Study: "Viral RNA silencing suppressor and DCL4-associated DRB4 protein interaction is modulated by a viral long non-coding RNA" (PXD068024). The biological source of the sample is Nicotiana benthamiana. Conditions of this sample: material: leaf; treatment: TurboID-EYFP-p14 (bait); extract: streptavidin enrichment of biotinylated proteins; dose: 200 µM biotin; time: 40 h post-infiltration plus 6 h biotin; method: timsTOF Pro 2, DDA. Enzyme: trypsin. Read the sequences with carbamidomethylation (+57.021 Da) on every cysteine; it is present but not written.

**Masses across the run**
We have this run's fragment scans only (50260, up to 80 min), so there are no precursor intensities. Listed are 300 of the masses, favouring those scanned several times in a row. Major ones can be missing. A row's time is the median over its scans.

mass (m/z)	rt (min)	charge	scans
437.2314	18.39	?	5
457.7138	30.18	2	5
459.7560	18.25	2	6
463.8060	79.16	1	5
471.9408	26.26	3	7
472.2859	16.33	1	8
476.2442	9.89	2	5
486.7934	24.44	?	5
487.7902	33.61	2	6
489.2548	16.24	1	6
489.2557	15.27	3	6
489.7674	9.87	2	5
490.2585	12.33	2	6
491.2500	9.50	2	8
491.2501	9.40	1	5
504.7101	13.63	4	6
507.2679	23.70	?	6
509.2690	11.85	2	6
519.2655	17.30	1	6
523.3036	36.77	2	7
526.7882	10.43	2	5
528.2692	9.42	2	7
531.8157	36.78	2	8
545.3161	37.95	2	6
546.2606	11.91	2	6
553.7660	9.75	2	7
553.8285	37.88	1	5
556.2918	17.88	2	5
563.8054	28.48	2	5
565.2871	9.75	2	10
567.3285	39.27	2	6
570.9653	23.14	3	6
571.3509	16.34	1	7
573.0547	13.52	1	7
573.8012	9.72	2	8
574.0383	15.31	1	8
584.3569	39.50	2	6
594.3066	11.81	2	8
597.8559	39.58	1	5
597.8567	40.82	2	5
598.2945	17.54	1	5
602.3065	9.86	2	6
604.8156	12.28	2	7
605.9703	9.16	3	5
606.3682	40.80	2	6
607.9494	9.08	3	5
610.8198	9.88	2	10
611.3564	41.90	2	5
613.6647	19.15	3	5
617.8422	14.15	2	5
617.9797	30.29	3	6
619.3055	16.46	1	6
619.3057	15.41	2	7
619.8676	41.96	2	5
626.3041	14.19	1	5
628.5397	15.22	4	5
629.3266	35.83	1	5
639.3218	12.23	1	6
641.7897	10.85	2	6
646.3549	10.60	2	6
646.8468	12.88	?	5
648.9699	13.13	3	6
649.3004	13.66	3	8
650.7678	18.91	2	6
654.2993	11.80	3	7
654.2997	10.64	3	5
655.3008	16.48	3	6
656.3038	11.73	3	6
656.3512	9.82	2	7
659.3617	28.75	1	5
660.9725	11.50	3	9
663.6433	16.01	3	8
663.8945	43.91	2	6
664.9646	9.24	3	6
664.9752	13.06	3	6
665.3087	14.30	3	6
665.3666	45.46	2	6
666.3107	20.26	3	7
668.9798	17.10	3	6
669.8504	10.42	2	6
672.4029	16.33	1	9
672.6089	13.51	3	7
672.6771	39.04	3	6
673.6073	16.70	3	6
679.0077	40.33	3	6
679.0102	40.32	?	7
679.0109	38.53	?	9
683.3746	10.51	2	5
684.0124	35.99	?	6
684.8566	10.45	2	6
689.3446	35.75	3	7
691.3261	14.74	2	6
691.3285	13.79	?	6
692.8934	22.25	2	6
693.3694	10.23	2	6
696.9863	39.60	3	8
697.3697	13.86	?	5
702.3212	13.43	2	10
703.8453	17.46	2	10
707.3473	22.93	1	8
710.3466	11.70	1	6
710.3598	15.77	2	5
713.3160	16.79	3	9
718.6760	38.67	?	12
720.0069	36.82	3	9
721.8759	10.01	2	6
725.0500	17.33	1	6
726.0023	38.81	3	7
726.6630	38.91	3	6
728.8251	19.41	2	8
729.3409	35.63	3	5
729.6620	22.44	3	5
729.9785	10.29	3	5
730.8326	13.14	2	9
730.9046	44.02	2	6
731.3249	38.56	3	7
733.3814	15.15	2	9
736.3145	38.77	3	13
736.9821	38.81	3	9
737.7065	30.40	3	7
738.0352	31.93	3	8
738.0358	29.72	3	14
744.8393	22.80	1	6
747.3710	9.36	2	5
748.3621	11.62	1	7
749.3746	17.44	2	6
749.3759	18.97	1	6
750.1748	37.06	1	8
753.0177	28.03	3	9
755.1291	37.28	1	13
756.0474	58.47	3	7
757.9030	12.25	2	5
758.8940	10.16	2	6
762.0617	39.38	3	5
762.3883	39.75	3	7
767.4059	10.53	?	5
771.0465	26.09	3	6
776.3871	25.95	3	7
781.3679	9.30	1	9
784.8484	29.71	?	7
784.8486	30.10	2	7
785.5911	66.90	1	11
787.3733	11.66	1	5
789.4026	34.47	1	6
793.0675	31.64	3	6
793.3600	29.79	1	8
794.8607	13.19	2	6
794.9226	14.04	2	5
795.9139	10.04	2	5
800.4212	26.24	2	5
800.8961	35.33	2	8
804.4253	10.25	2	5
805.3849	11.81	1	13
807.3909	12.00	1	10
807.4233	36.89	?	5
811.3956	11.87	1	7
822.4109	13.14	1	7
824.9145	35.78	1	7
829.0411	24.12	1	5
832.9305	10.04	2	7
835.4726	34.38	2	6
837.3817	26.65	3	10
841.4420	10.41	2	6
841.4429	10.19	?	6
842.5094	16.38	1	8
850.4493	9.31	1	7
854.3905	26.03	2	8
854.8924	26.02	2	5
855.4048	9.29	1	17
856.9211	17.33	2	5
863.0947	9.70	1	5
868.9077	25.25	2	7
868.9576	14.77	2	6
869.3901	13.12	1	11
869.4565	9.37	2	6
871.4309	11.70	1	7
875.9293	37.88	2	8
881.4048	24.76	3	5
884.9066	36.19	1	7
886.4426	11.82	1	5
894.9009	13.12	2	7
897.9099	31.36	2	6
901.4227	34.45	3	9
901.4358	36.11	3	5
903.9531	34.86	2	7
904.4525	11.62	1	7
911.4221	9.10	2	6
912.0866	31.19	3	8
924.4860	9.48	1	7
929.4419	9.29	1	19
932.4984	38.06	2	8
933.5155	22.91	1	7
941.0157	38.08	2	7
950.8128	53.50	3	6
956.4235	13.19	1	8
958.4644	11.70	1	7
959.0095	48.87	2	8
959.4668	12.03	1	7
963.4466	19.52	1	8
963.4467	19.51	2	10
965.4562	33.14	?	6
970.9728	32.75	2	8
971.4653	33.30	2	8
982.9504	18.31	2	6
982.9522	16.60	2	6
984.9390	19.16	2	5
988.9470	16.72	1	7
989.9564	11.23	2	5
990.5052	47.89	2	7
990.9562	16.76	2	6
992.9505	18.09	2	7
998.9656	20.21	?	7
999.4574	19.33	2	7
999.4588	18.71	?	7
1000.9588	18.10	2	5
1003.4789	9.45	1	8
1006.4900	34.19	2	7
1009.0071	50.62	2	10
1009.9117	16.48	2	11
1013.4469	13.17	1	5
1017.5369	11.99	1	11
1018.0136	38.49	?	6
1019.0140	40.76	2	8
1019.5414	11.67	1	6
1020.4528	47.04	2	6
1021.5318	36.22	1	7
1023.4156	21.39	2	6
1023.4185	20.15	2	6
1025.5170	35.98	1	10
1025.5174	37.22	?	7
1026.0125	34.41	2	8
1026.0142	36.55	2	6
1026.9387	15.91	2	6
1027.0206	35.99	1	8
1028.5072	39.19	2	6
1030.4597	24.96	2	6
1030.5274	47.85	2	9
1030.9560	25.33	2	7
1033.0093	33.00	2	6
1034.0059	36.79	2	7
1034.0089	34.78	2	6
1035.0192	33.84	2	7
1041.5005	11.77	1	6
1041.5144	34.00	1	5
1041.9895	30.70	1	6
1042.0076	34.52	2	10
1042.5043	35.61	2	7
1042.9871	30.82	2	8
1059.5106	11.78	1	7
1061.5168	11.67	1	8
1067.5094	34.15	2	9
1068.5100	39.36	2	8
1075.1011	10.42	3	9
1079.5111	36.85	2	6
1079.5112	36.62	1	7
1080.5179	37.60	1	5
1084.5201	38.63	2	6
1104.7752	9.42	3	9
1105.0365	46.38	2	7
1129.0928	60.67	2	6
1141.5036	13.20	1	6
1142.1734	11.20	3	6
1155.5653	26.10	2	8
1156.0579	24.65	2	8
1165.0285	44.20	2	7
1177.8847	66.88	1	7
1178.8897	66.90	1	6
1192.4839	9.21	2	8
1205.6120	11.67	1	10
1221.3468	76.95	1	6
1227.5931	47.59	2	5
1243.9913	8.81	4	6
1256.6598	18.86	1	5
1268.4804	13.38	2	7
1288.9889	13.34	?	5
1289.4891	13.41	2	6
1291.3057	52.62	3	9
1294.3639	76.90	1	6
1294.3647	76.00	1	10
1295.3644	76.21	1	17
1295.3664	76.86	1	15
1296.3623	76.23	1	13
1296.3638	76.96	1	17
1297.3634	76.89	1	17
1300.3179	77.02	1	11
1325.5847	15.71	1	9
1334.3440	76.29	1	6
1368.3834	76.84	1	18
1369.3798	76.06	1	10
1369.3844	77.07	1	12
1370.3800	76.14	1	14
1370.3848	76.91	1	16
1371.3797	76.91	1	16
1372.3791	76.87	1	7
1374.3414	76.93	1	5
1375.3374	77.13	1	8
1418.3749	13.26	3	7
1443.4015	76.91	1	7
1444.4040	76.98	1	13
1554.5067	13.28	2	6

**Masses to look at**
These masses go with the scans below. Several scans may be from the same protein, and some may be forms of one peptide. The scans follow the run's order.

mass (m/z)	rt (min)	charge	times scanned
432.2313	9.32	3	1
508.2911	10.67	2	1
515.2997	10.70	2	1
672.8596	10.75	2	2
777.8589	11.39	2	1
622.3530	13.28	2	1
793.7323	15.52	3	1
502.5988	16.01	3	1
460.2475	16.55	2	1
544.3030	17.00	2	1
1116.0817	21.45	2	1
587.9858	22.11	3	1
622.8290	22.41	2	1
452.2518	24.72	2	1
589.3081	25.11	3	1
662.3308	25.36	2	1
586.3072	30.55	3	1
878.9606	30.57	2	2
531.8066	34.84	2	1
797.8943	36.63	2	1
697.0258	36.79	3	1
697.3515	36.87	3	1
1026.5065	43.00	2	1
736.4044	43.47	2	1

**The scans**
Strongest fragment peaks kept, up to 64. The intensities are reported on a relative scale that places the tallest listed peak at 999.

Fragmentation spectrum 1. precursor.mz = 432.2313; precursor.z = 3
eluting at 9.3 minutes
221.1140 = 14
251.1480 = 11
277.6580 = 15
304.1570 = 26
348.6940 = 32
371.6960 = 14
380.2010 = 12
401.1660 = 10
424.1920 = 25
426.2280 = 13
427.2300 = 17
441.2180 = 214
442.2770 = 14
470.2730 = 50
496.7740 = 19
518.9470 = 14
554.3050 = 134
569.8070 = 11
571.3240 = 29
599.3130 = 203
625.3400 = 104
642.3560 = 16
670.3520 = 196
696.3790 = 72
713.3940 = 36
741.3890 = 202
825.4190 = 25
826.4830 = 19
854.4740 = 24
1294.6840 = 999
Top hit: RLAEEAALHER [99%]
Assigned peaks: y2+ at 304.1570 | y3+ at 441.2180 | y3++ at 221.1140 | y4+ at 554.3050 | y4++ at 277.6580 | y5+ at 625.3400 | y6+ at 696.3790 | y6++ at 348.6940 | y7+ at 825.4190 | y10+++ at 380.2010 | b4+ at 470.2730 | b5+ at 599.3130 | b6+ at 670.3520 | b7+ at 741.3890 | b8+ at 854.4740 | y3-NH3+ at 424.1920 | a4+ at 442.2770 | a5+ at 571.3240 | a6+ at 642.3560 | a7+ at 713.3940 | a8+ at 826.4830 | precursor-H2O+++ at 426.2280 | precursor+ at 1294.6840 | internal-LH at 251.1480 | internal-AEEA at 401.1660

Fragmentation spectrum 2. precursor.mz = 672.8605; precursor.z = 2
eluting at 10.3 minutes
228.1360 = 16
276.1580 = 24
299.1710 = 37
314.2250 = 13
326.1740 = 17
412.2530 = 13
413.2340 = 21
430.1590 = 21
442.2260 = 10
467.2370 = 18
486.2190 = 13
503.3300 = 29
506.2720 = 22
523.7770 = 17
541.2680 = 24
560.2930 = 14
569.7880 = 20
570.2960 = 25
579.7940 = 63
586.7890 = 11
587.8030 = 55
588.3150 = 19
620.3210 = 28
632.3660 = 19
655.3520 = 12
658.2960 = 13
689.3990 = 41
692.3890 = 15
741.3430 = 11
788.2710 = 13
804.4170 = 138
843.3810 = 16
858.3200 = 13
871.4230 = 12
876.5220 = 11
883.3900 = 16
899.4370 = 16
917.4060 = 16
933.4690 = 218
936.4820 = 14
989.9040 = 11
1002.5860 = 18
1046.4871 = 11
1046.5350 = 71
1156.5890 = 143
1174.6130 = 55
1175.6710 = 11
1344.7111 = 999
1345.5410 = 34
Top hit: AVQLEDGEKVTR [99%]
Assigned peaks: y4+ at 503.3300 | y5+ at 632.3660 | y6+ at 689.3990 | y7+ at 804.4170 | y8+ at 933.4690 | y8++ at 467.2370 | y9+ at 1046.5350 | y9++ at 523.7770 | y10+ at 1174.6130 | y10++ at 587.8030 | b3+ at 299.1710 | b4+ at 412.2530 | y10-H2O+ at 1156.5890 | precursor+ at 1344.7111 | internal-QLED at 486.2190

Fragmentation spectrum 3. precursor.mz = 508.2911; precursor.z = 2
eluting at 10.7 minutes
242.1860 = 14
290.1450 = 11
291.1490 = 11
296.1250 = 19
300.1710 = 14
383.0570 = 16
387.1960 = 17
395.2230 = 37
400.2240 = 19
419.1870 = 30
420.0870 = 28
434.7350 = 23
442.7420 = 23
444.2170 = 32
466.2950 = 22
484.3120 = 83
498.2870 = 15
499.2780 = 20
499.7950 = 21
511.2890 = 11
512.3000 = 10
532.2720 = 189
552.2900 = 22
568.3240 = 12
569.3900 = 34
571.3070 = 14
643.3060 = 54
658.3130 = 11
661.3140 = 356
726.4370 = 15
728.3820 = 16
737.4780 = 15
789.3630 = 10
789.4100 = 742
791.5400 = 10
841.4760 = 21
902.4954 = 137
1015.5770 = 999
Top hit: ILKEIEDR [99%]
Assigned peaks: y2+ at 290.1450 | y3+ at 419.1870 | y4+ at 532.2720 | y5+ at 661.3140 | y6+ at 789.4100 | y7+ at 902.4954 | b4+ at 484.3120 | b6+ at 726.4370 | y5-H2O+ at 643.3060 | y7-H2O++ at 442.7420 | precursor+ at 1015.5770 | internal-LK at 242.1860

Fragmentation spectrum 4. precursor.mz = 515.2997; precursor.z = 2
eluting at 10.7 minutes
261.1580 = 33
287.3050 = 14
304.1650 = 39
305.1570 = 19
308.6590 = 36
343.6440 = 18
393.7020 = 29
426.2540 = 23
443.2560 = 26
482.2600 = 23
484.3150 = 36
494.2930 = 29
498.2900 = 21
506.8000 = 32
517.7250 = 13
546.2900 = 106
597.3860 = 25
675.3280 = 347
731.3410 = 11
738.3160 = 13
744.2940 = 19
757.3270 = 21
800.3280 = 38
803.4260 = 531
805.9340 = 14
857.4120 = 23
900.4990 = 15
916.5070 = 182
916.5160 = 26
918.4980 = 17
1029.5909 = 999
Top hit: ILKEIEER [99%]
Assigned peaks: y2+ at 304.1650 | y4+ at 546.2900 | y5+ at 675.3280 | y6+ at 803.4260 | y7+ at 916.5070 | b4+ at 484.3150 | b5+ at 597.3860 | y6-NH3++ at 393.7020 | precursor+ at 1029.5909

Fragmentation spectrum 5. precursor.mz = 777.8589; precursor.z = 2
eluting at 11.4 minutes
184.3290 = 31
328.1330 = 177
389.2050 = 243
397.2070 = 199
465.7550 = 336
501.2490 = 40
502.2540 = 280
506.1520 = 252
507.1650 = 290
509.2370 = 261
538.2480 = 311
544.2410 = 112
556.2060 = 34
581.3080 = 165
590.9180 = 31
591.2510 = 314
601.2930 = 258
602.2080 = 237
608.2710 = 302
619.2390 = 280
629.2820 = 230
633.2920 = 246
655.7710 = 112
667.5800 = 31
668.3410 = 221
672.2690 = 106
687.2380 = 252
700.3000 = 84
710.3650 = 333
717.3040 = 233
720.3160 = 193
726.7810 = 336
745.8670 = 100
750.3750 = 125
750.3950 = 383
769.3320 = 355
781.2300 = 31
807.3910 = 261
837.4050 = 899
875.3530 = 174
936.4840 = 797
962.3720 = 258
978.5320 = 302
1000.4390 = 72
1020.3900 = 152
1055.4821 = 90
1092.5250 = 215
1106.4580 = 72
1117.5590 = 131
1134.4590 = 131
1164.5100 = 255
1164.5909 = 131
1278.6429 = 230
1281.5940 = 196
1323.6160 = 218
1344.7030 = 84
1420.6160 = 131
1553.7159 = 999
Top hit: M[Oxidation]ENDLVSSSSGSVAR [90%]
Assigned peaks: y8+ at 750.3750 | y9+ at 837.4050 | y10+ at 936.4840 | y12+ at 1164.5909 | y13+ at 1278.6429 | b4+ at 506.1520 | b5+ at 619.2390 | b5-NH3+ at 602.2080 | b6-H2O+ at 700.3000 | b8-NH3+ at 875.3530 | b9-NH3+ at 962.3720 | precursor-NH3++ at 769.3320

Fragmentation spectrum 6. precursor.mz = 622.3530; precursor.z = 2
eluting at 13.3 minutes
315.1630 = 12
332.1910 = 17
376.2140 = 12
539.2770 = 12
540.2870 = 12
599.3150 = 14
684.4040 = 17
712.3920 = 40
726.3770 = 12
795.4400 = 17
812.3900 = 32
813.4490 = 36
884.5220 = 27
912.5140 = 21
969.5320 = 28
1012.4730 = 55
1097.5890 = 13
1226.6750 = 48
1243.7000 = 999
Top hit: RAEELITVGQK [90%]
Assigned peaks: y3+ at 332.1910 | b5+ at 599.3150 | b6+ at 712.3920 | b7+ at 813.4490 | b8+ at 912.5140 | b9+ at 969.5320 | b10+ at 1097.5890 | y3-NH3+ at 315.1630 | b7-H2O+ at 795.4400 | b10-H2O++ at 540.2870 | a6+ at 684.4040 | a8+ at 884.5220 | precursor+ at 1243.7000

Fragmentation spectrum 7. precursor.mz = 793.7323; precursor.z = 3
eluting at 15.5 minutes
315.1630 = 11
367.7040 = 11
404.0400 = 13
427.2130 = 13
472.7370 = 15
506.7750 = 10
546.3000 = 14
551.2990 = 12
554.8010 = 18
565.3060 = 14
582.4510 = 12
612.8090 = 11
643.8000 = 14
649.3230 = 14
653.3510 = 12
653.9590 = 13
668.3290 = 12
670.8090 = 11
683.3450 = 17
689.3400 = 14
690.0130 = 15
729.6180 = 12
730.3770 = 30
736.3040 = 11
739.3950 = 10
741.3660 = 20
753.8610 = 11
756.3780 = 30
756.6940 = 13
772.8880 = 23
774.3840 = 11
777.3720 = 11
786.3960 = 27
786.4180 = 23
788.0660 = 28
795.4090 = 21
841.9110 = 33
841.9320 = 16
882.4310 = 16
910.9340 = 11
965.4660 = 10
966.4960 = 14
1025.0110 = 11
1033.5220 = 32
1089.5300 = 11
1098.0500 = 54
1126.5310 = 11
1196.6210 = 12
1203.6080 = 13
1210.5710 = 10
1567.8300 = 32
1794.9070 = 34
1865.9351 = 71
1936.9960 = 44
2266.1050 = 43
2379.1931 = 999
Top hit: LAEEAALHEREQQQEIELSR [90%]
Assigned peaks: y12++ at 772.8880 | y14+ at 1794.9070 | y15+ at 1865.9351 | y16+ at 1936.9960 | y17++ at 1033.5220 | y18++ at 1098.0500 | y19+ at 2266.1050 | b12++ at 689.3400 | y17-NH3++ at 1025.0110 | y18-NH3++ at 1089.5300 | precursor-NH3+++ at 788.0660 | precursor+ at 2379.1931

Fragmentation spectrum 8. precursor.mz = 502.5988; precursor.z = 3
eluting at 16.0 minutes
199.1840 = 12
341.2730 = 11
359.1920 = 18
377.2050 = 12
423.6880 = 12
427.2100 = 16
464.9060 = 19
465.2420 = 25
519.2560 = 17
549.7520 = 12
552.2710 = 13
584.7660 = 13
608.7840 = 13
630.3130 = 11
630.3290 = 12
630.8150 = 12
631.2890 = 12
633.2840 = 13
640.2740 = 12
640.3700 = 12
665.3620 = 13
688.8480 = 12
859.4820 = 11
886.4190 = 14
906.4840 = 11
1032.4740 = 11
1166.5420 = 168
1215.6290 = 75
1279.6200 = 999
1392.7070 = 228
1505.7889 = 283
Top hit: LLLEM[Oxidation]ERVEETK [90%]
Assigned peaks: y3+ at 377.2050 | y8++ at 519.2560 | y9+ at 1166.5420 | y10+ at 1279.6200 | y11+ at 1392.7070 | y11+++ at 464.9060 | y3-H2O+ at 359.1920 | y10-CH4SO+ at 1215.6290 | a2+ at 199.1840 | precursor+ at 1505.7889 | y11+++ 13C at 465.2420

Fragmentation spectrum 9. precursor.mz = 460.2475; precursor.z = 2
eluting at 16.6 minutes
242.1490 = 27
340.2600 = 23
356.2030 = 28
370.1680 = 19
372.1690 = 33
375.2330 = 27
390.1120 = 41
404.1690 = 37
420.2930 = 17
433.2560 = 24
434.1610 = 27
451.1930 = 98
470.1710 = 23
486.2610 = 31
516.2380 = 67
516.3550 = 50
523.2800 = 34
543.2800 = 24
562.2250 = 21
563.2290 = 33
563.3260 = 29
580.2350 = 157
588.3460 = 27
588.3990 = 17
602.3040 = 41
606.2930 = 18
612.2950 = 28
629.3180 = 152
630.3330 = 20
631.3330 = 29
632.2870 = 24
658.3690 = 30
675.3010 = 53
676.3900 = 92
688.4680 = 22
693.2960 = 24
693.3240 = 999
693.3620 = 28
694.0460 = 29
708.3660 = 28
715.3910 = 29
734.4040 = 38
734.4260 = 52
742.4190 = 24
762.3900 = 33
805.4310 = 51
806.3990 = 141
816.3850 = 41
Relative to scan 8, this peptide measures about 586.29 Da lighter. Shifted by that mass: scan 8's y9+ to 580.2350 (y4+ here), y10+ to 693.3240 (y5+ here), y11+ to 806.3990 (y6+ here).
Top hit: LLLEM[Oxidation]ER [75%]
Assigned peaks: y3+ at 451.1930 | y4+ at 580.2350 | y5+ at 693.3240 | y6+ at 806.3990 | b3+ at 340.2600 | y3-NH3+ at 434.1610 | y4-CH4SO+ at 516.2380 | y4-H2O+ at 562.2250 | y5-CH4SO+ at 629.3180 | y5-H2O+ at 675.3010

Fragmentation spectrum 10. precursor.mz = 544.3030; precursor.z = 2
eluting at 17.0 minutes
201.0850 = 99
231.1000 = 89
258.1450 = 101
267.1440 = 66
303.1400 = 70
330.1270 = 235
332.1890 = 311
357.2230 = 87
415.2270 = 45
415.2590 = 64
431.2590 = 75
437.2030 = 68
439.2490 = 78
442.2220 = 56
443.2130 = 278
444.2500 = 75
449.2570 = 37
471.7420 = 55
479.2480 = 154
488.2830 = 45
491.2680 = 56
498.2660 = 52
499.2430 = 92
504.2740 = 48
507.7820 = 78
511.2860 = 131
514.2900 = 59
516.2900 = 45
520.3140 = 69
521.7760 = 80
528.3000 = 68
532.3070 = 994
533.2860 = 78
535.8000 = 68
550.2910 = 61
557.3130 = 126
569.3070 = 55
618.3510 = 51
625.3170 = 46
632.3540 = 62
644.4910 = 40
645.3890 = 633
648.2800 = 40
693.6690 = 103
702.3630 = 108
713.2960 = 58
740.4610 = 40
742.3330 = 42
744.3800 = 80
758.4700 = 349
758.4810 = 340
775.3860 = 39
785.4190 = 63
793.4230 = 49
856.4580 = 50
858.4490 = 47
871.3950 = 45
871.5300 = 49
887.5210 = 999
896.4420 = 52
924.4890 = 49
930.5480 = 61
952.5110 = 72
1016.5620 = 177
Top hit: AEELITVGQK [99%]
Assigned peaks: y3+ at 332.1890 | y4+ at 431.2590 | y5+ at 532.3070 | y6+ at 645.3890 | y7+ at 758.4810 | y8+ at 887.5210 | y9+ at 1016.5620 | b2+ at 201.0850 | b3+ at 330.1270 | b4+ at 443.2130 | y2-NH3+ at 258.1450 | y5-H2O+ at 514.2900 | y7-H2O+ at 740.4610 | precursor-NH3++ at 535.8000

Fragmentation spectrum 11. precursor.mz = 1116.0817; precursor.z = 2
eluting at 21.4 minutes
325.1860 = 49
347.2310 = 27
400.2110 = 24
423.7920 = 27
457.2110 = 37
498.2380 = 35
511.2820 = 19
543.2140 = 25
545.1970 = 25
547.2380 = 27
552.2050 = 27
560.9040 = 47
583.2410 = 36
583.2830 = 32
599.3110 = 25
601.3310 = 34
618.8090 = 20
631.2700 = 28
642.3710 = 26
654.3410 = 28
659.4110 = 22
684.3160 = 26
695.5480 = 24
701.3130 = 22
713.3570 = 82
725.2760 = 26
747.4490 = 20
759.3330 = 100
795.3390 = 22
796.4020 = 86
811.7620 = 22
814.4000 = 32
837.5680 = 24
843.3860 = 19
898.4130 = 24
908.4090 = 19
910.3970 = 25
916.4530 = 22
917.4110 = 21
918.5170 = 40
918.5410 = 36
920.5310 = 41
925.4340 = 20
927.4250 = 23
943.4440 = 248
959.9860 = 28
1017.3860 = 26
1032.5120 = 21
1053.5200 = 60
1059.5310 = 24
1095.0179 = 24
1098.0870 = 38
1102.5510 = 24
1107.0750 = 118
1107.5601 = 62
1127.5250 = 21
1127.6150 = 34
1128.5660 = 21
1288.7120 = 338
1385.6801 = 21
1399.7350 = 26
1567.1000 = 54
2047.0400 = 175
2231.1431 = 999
Top hit: IAQGTQNTEPSSVATSQIASIK [99%]
Assigned peaks: y3+ at 347.2310 | y6+ at 659.4110 | y9+ at 918.5170 | y13+ at 1288.7120 | y19++ at 959.9860 | y20+ at 2047.0400 | y21++ at 1059.5310 | b6+ at 599.3110 | b7+ at 713.3570 | b8+ at 814.4000 | b9+ at 943.4440 | b11+ at 1127.5250 | y6-NH3+ at 642.3710 | y14-H2O+ at 1399.7350 | b8-H2O+ at 796.4020 | b9-H2O+ at 925.4340 | precursor-H2O++ at 1107.0750 | precursor-NH3++ at 1107.5601 | precursor+ at 2231.1431

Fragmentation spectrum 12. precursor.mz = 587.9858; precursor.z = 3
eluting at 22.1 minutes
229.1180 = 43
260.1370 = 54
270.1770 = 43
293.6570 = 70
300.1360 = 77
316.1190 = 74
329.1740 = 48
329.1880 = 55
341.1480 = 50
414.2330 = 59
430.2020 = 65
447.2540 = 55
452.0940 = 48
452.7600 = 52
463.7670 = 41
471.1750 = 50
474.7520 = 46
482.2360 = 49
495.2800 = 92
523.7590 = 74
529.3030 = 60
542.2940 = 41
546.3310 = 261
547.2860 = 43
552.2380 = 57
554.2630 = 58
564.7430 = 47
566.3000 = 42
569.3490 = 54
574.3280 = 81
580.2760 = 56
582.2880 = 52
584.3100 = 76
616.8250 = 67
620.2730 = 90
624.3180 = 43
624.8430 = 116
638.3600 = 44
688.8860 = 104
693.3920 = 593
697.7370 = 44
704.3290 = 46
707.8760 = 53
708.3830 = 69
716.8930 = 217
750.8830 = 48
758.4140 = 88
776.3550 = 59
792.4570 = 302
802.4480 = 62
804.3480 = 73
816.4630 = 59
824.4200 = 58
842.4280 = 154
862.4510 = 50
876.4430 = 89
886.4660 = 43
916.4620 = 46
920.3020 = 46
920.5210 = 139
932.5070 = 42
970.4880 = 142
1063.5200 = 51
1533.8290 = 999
Top hit: DLTGKPTEQVFVNSVK [90%]
Assigned peaks: y4+ at 447.2540 | y5+ at 546.3310 | y6+ at 693.3920 | y7+ at 792.4570 | y8+ at 920.5210 | y13++ at 716.8930 | y14+ at 1533.8290 | b2+ at 229.1180 | b8+ at 842.4280 | b9+ at 970.4880 | y5-NH3+ at 529.3030 | y13-NH3++ at 708.3830 | y14-H2O++ at 758.4140 | b8-H2O+ at 824.4200

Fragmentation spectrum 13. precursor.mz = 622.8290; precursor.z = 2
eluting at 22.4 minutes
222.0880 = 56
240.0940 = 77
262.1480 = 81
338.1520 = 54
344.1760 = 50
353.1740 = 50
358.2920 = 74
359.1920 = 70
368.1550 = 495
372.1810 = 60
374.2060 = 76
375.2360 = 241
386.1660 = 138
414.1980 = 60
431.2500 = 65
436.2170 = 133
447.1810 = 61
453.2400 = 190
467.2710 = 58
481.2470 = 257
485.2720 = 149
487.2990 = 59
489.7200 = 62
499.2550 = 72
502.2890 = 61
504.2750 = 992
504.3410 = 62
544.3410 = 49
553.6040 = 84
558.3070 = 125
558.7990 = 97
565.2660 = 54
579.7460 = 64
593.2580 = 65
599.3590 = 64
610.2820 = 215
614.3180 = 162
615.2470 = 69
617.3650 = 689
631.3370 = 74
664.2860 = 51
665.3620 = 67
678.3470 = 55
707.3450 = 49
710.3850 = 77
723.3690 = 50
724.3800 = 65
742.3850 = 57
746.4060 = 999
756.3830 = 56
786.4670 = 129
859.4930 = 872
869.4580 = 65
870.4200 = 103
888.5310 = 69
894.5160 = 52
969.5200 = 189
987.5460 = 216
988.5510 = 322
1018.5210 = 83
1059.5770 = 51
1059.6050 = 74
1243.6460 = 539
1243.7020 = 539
Top hit: EQQLEIELSR [99%]
Assigned peaks: y2+ at 262.1480 | y3+ at 375.2360 | y4+ at 504.2750 | y5+ at 617.3650 | y6+ at 746.4060 | y7+ at 859.4930 | y8+ at 987.5460 | y9++ at 558.3070 | b3+ at 386.1660 | b4+ at 499.2550 | b7+ at 870.4200 | y5-H2O+ at 599.3590 | y8-H2O+ at 969.5200 | y8-H2O++ at 485.2720 | b2-H2O+ at 240.0940 | b3-H2O+ at 368.1550 | b4-H2O+ at 481.2470 | b5-H2O+ at 610.2820 | b6-H2O+ at 723.3690 | precursor-NH3++ at 614.3180

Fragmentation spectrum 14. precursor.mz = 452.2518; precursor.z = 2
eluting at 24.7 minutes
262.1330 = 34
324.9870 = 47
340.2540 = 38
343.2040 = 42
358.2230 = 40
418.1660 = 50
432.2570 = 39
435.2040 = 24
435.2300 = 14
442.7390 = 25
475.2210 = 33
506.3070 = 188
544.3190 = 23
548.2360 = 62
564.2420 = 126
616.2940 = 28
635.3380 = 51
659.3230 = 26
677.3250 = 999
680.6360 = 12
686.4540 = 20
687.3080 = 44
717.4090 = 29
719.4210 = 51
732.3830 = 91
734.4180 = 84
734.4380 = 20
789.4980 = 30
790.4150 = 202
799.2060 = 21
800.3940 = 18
Top hit: LLLEMER [75%]
Assigned peaks: y3+ at 435.2040 | y4+ at 564.2420 | y5+ at 677.3250 | y6+ at 790.4150 | b3+ at 340.2540 | y5-H2O+ at 659.3230

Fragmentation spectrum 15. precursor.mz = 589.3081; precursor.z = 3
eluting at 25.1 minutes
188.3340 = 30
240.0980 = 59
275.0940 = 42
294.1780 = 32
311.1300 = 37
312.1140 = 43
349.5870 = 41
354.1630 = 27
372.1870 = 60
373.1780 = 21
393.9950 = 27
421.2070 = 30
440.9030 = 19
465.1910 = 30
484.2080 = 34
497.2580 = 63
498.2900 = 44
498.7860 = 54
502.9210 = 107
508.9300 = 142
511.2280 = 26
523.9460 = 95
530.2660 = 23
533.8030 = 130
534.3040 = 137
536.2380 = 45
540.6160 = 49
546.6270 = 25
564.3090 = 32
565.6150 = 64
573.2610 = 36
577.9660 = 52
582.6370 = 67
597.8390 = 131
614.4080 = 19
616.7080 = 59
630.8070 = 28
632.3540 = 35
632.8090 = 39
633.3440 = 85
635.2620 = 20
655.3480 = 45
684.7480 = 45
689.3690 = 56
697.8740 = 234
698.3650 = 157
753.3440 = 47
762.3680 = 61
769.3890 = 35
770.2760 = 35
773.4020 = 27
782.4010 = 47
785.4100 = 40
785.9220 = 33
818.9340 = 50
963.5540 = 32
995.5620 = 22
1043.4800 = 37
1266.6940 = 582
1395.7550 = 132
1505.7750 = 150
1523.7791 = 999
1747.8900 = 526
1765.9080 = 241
Top hit: ELEEAQALLHEAEKR [99%]
Assigned peaks: y6+ at 769.3890 | y8+ at 995.5620 | y8++ at 498.2900 | y9++ at 533.8030 | y10++ at 597.8390 | y11++ at 633.3440 | y12++ at 697.8740 | y13+ at 1523.7791 | y14++ at 818.9340 | y12-NH3++ at 689.3690 | y13-H2O+ at 1505.7750 | b3-H2O+ at 354.1630 | b7-H2O+ at 753.3440 | precursor+ at 1765.9080 | y9++ 13C at 534.3040

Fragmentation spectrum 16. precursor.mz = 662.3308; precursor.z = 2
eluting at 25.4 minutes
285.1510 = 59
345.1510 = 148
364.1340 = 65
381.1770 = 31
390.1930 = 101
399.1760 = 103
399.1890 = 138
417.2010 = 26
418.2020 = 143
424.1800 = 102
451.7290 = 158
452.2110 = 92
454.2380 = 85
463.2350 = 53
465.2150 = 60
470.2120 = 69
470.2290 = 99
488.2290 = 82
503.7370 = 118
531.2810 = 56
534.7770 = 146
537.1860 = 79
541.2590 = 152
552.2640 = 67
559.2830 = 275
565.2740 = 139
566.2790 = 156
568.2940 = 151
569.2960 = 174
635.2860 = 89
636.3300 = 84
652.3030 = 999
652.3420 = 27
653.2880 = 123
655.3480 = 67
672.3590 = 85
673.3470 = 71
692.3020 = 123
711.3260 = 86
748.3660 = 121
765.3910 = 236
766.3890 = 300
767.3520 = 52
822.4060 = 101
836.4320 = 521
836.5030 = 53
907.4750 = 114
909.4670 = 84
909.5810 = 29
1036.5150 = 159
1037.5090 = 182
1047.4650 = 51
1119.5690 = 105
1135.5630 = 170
Top hit: STVEAAISEFNR [99%]
Assigned peaks: y4+ at 565.2740 | y5+ at 652.3030 | y6+ at 765.3910 | y7+ at 836.4320 | y8+ at 907.4750 | y8++ at 454.2380 | y9+ at 1036.5150 | y10+ at 1135.5630 | y10++ at 568.2940 | b4+ at 417.2010 | b5+ at 488.2290 | b6+ at 559.2830 | b7+ at 672.3590 | y5-NH3+ at 635.2860 | y6-NH3+ at 748.3660 | b4-H2O+ at 399.1890 | b5-H2O+ at 470.2290 | b6-H2O+ at 541.2590 | a6+ at 531.2810

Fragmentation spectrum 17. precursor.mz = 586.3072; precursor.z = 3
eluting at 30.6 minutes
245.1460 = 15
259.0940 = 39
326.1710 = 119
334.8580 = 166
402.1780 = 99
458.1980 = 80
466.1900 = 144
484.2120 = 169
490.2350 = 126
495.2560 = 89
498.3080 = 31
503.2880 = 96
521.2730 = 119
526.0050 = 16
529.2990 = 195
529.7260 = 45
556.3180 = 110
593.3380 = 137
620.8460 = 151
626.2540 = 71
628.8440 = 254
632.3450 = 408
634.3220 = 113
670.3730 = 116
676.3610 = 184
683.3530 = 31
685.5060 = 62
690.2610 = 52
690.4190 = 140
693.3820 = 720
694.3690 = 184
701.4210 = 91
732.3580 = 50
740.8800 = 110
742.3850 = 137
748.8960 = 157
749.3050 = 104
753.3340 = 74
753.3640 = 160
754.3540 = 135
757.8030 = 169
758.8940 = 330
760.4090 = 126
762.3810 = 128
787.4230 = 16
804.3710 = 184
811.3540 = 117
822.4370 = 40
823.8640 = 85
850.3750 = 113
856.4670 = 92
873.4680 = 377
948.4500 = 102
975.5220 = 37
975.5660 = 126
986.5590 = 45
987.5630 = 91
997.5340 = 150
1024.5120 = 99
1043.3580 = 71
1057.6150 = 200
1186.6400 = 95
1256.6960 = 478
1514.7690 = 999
Top hit: ELEEAQALLQEAEKR [99%]
Assigned peaks: y4+ at 503.2880 | y5+ at 632.3450 | y6+ at 760.4090 | y7+ at 873.4680 | y8+ at 986.5590 | y9+ at 1057.6150 | y9++ at 529.2990 | y10++ at 593.3380 | y11+ at 1256.6960 | y11++ at 628.8440 | y12++ at 693.3820 | y13+ at 1514.7690 | b9+ at 997.5340 | y6-H2O+ at 742.3850 | y7-NH3+ at 856.4670 | y13-H2O++ at 748.8960 | b7-H2O+ at 753.3340 | internal-EE at 259.0940

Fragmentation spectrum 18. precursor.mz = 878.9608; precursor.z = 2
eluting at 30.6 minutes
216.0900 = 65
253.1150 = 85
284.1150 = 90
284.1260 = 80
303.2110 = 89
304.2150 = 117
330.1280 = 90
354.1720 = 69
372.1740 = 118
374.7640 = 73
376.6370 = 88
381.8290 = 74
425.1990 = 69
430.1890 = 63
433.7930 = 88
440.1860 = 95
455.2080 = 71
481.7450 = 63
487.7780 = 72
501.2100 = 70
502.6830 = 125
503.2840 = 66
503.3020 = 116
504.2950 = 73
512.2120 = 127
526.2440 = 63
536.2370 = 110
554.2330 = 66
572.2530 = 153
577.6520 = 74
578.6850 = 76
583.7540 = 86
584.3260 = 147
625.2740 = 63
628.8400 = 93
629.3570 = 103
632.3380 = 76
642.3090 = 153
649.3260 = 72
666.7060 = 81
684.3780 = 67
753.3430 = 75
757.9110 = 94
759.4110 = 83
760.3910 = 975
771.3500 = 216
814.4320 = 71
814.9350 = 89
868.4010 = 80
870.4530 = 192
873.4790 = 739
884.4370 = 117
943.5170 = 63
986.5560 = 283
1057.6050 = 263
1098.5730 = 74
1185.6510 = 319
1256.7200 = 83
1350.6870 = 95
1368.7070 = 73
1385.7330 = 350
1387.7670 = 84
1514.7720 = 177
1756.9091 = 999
Same neutral mass as scan 17, at another charge and at about the same time. Shared peaks include that scan's y5+, y6+, y7+, y8+, y9+, y11++ and y13+.
Top hit: ELEEAQALLQEAEKR [99%]
Assigned peaks: y2+ at 303.2110 | y4+ at 503.3020 | y5+ at 632.3380 | y6+ at 760.3910 | y7+ at 873.4790 | y8+ at 986.5560 | y9+ at 1057.6050 | y10+ at 1185.6510 | y11++ at 628.8400 | y12+ at 1385.7330 | y13+ at 1514.7720 | y14++ at 814.4320 | b3+ at 372.1740 | b4+ at 501.2100 | b5+ at 572.2530 | b7+ at 771.3500 | b8+ at 884.4370 | y10-H2O++ at 584.3260 | y12-NH3+ at 1368.7070 | y12-H2O++ at 684.3780 | b3-H2O+ at 354.1720 | b5-H2O+ at 554.2330 | b7-H2O+ at 753.3430 | precursor-NH3++ at 870.4530 | precursor+ at 1756.9091 | internal-EEA at 330.1280 | y14++ 13C at 814.9350

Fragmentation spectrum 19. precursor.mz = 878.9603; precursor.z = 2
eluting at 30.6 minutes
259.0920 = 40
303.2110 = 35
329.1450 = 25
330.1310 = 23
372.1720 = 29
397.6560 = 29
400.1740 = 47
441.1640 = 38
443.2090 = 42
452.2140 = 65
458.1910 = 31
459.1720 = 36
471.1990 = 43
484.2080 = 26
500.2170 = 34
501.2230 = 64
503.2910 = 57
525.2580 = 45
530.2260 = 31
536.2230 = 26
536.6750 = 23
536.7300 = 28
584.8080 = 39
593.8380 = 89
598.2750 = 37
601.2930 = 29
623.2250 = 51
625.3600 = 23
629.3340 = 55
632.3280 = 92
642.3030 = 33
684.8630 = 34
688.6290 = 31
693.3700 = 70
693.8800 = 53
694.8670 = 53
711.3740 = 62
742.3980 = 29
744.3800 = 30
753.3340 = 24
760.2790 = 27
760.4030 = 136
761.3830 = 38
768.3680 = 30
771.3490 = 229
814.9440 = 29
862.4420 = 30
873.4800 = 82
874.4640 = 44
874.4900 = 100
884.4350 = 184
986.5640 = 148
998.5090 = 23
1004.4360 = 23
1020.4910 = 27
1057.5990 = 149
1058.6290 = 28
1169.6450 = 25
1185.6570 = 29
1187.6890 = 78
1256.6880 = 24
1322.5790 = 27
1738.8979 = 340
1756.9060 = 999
Same precursor as scan 18 and at about the same time. Recurring here: that scan's y2+, y4+, y5+, y6+, y7+, y8+, y9+ and y10+.
Top hit: ELEEAQALLQEAEKR [99%]
Assigned peaks: y2+ at 303.2110 | y4+ at 503.2910 | y5+ at 632.3280 | y6+ at 760.4030 | y7+ at 873.4800 | y8+ at 986.5640 | y9+ at 1057.5990 | y10+ at 1185.6570 | y11+ at 1256.6880 | y12++ at 693.3700 | b3+ at 372.1720 | b4+ at 501.2230 | b7+ at 771.3490 | b8+ at 884.4350 | y6-H2O+ at 742.3980 | y10-NH3++ at 584.8080 | y12-NH3++ at 684.8630 | b7-H2O+ at 753.3340 | precursor+ at 1756.9060 | internal-EAQ at 329.1450 | internal-EEA at 330.1310 | internal-LEEA at 443.2090

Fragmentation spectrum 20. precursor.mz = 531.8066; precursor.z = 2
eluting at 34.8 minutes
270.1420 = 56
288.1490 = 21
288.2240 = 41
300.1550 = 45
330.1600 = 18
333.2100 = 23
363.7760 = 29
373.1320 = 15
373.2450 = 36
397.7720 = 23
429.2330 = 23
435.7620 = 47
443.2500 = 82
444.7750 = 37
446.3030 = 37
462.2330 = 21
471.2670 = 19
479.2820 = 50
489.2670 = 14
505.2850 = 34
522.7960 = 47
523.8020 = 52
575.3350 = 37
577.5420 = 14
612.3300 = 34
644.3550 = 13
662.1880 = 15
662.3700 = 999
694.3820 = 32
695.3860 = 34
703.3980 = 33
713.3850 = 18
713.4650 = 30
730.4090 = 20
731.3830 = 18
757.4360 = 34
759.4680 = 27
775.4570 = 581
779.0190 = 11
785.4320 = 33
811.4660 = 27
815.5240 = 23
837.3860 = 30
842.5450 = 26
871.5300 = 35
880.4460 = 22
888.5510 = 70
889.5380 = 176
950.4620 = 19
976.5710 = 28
Top hit: SSLLSELVSK [50%] or SSILSELVSK [50%]
Assigned peaks (first sequence): y3+ at 333.2100 | y4+ at 446.3030 | y5+ at 575.3350 | y6+ at 662.3700 | y7+ at 775.4570 | y8+ at 888.5510 | y8++ at 444.7750 | b7+ at 730.4090 | y6-H2O+ at 644.3550 | y7-H2O+ at 757.4360 | y8-NH3+ at 871.5300 | y8-H2O++ at 435.7620 | y9-H2O++ at 479.2820 | b3-H2O+ at 270.1420 | b8-H2O+ at 811.4660 | precursor-H2O++ at 522.7960 | internal-SELV at 429.2330 | internal-LLSE at 443.2500

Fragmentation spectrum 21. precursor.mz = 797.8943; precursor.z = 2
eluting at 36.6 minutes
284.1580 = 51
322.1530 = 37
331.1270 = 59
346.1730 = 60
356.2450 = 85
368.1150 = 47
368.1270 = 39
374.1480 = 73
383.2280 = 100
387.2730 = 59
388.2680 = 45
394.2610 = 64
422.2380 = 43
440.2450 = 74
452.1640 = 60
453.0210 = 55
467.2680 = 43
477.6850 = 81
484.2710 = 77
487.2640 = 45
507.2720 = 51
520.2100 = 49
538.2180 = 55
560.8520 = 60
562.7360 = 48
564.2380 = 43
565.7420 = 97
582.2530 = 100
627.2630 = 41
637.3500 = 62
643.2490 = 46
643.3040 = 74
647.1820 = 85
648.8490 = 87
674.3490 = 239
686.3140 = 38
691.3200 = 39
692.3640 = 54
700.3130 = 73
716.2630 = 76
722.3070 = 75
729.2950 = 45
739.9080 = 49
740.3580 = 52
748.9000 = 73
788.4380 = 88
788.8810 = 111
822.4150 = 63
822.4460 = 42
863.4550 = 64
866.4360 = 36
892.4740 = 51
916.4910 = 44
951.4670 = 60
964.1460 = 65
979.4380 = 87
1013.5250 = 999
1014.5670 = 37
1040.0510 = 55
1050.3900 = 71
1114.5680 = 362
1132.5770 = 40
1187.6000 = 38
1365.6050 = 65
Top hit: no reliable match

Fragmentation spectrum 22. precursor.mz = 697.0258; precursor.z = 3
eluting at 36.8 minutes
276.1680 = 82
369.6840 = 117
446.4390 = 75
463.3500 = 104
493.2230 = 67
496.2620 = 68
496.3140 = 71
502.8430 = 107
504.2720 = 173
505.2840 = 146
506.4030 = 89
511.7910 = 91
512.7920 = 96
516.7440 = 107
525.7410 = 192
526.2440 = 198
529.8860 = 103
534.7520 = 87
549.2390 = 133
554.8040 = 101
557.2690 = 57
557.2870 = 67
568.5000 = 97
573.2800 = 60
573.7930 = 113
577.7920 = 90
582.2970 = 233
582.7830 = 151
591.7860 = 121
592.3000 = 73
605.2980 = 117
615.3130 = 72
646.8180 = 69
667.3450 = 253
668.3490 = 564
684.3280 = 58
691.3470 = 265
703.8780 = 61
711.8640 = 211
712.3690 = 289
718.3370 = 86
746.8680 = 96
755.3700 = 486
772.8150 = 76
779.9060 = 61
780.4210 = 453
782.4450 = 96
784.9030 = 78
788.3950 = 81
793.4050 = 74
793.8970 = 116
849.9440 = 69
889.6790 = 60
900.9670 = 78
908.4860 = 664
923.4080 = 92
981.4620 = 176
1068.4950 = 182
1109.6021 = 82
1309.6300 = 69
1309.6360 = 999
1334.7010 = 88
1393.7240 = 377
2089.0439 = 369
Top hit: DRPDLSAPESLQLYLDTR [99%]
Assigned peaks: y2+ at 276.1680 | y4+ at 504.2720 | y5+ at 667.3450 | y6+ at 780.4210 | y7+ at 908.4860 | y9++ at 554.8040 | y11+ at 1334.7010 | b6+ at 684.3280 | b7+ at 755.3700 | b9+ at 981.4620 | b10+ at 1068.4950 | b10++ at 534.7520 | b12+ at 1309.6360 | b13++ at 711.8640 | b14++ at 793.4050 | b15++ at 849.9440 | y16-NH3++ at 900.9670 | b10-H2O++ at 525.7410 | b10-NH3++ at 526.2440 | b11-H2O++ at 582.2970 | b11-NH3++ at 582.7830 | b12-NH3++ at 646.8180 | precursor-NH3+++ at 691.3470 | b13++ 13C at 712.3690

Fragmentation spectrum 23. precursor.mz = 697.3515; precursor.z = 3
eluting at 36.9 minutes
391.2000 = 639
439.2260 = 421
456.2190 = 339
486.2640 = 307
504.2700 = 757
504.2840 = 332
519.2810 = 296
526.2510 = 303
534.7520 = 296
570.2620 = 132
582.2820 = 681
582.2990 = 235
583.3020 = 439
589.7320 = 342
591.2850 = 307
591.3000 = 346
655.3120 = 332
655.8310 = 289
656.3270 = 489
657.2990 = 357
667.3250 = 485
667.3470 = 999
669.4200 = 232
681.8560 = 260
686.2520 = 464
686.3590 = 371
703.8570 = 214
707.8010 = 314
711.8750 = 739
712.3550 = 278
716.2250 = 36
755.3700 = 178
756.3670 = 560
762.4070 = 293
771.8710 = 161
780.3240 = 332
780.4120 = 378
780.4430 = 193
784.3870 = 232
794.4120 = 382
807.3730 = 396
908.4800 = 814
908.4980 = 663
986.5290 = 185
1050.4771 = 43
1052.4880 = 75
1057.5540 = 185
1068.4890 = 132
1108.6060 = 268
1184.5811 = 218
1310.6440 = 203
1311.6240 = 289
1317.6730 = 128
Top hit: DRPDLSAPESLQLYLDTR as its M+1 isotope [85%]
Assigned peaks: y3+ at 391.2000 | y4+ at 504.2840 | y5+ at 667.3470 | y6+ at 780.4120 | y7+ at 908.4800 | y9+ at 1108.6060 | b7+ at 755.3700 | b10+ at 1068.4890 | b10++ at 534.7520 | b11++ at 591.3000 | b12++ at 655.3120 | b13++ at 711.8750 | y4-H2O+ at 486.2640 | y6-H2O+ at 762.4070 | y11-NH3+ at 1317.6730 | y14-H2O++ at 794.4120 | b10-H2O+ at 1050.4771 | b11-H2O++ at 582.2820 | b14-H2O++ at 784.3870 | b7+ 13C at 756.3670

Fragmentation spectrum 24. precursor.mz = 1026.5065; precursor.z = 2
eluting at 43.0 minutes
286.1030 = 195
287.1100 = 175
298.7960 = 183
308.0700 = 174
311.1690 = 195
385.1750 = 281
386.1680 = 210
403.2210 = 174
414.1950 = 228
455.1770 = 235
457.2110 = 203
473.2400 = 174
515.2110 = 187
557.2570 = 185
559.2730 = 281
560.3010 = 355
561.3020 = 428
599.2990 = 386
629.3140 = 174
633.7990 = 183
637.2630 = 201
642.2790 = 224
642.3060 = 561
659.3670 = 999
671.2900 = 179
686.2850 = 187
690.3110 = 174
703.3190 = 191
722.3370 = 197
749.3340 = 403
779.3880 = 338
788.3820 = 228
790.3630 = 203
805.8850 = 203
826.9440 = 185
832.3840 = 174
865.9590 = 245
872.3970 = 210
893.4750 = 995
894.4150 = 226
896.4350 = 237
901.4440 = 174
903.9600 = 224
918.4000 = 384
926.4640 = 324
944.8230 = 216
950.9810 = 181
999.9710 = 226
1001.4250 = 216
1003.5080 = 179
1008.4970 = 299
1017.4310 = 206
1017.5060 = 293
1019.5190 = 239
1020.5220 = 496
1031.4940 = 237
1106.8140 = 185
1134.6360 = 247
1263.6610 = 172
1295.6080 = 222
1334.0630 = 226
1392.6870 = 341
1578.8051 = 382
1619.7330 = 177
Top hit: DTSVASVEELQSFVGGADIK [90%]
Assigned peaks: y6+ at 560.3010 | y7+ at 659.3670 | y9+ at 893.4750 | y11+ at 1134.6360 | y12+ at 1263.6610 | y13+ at 1392.6870 | y15+ at 1578.8051 | b9+ at 918.4000 | b10+ at 1031.4940 | y10-H2O+ at 1003.5080 | y17-H2O++ at 865.9590 | b3-H2O+ at 286.1030 | b4-H2O+ at 385.1750 | b7-H2O+ at 642.3060 | precursor-H2O++ at 1017.5060

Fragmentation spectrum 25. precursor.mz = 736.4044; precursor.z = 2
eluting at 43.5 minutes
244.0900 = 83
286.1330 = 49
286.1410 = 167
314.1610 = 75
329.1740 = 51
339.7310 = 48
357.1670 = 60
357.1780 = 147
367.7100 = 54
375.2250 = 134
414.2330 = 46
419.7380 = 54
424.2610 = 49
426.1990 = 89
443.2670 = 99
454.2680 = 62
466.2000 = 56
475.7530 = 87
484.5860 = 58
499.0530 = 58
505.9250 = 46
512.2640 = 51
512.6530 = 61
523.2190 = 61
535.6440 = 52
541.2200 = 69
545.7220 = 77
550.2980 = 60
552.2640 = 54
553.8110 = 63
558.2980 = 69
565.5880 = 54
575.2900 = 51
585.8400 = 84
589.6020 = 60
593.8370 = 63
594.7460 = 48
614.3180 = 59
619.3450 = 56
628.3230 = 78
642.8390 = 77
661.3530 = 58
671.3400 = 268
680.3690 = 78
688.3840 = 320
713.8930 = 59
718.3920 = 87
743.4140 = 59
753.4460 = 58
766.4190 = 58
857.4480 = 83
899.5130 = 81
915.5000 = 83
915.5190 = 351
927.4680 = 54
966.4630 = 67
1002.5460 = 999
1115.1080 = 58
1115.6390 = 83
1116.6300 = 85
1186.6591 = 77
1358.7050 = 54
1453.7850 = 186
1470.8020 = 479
Top hit: LGDALSNLAEIVEK [99%]
Assigned peaks: y3+ at 375.2250 | y6+ at 688.3840 | y8+ at 915.5190 | y9+ at 1002.5460 | y10+ at 1115.6390 | y11+ at 1186.6591 | y11++ at 593.8370 | y13+ at 1358.7050 | b3+ at 286.1410 | b4+ at 357.1780 | b7+ at 671.3400 | y12-NH3++ at 642.8390 | b8-H2O+ at 766.4190

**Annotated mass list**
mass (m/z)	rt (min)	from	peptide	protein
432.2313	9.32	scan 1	RLAEEAALHER	TIF3A1
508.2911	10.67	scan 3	ILKEIEDR	TIF3A1
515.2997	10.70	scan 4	ILKEIEER	a variant or close relative of TIF3A1
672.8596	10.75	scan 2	AVQLEDGEKVTR	Brefeldin A-inhibited guanine nucleotide-exchange protein 5 (A0AC58RT40)
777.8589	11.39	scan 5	M[Oxidation]ENDLVSSSSGSVAR	Brefeldin A-inhibited guanine nucleotide-exchange protein 5 (A0AC58RT40)
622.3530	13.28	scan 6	RAEELITVGQK	TIF3A1
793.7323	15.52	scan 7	LAEEAALHEREQQQEIELSR	TIF3A1
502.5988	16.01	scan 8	LLLEM[Oxidation]ERVEETK	TIF3A1
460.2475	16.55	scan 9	LLLEM[Oxidation]ER (uncertain)	TIF3A1, if the peptide is right
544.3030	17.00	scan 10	AEELITVGQK	TIF3A1
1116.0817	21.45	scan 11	IAQGTQNTEPSSVATSQIASIK	Brefeldin A-inhibited guanine nucleotide-exchange protein 5 (A0AC58RT40)
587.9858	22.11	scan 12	DLTGKPTEQVFVNSVK	Brefeldin A-inhibited guanine nucleotide-exchange protein 5 (A0AC58RT40)
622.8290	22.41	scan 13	EQQLEIELSR	a variant or close relative of TIF3A1
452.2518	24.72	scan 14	LLLEMER (uncertain)	TIF3A1, if the peptide is right
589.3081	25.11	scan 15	ELEEAQALLHEAEKR	TIF3A1
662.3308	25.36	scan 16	STVEAAISEFNR	Brefeldin A-inhibited guanine nucleotide-exchange protein 5 (A0AC58RT40)
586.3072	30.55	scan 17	ELEEAQALLQEAEKR	a variant or close relative of TIF3A1
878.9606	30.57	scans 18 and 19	ELEEAQALLQEAEKR	a variant or close relative of TIF3A1
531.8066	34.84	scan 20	SSLLSELVSK (I or L uncertain)	TIF3A1
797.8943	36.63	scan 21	no label	-
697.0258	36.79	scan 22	DRPDLSAPESLQLYLDTR	TIF3A1
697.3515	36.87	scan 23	DRPDLSAPESLQLYLDTR as its M+1 isotope	TIF3A1
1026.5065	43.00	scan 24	DTSVASVEELQSFVGGADIK	Brefeldin A-inhibited guanine nucleotide-exchange protein 5 (A0AC58RT40)
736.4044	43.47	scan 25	LGDALSNLAEIVEK	a variant or close relative of TIF3A1

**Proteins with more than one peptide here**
- Scans 1, 3, 4, 6, 7, 8, 10, 13, 15, 17, 18, 19, 20, 22, 23 and 25: 13 peptides of Eukaryotic translation initiation factor 3 subunit A (TIF3A1, Q40554, Nicotiana tabacum) or of its close relatives. Scans 9 and 14 may belong here too.
- Scans 2, 5, 11, 12, 16 and 24: 6 peptides of Brefeldin A-inhibited guanine nucleotide-exchange protein 5 (LOC107785370, A0AC58RT40, Nicotiana tabacum). These scans cover residues 249-263, 303-322, 331-342, 514-535, 599-610 and 992-1007 of its 1770 residues.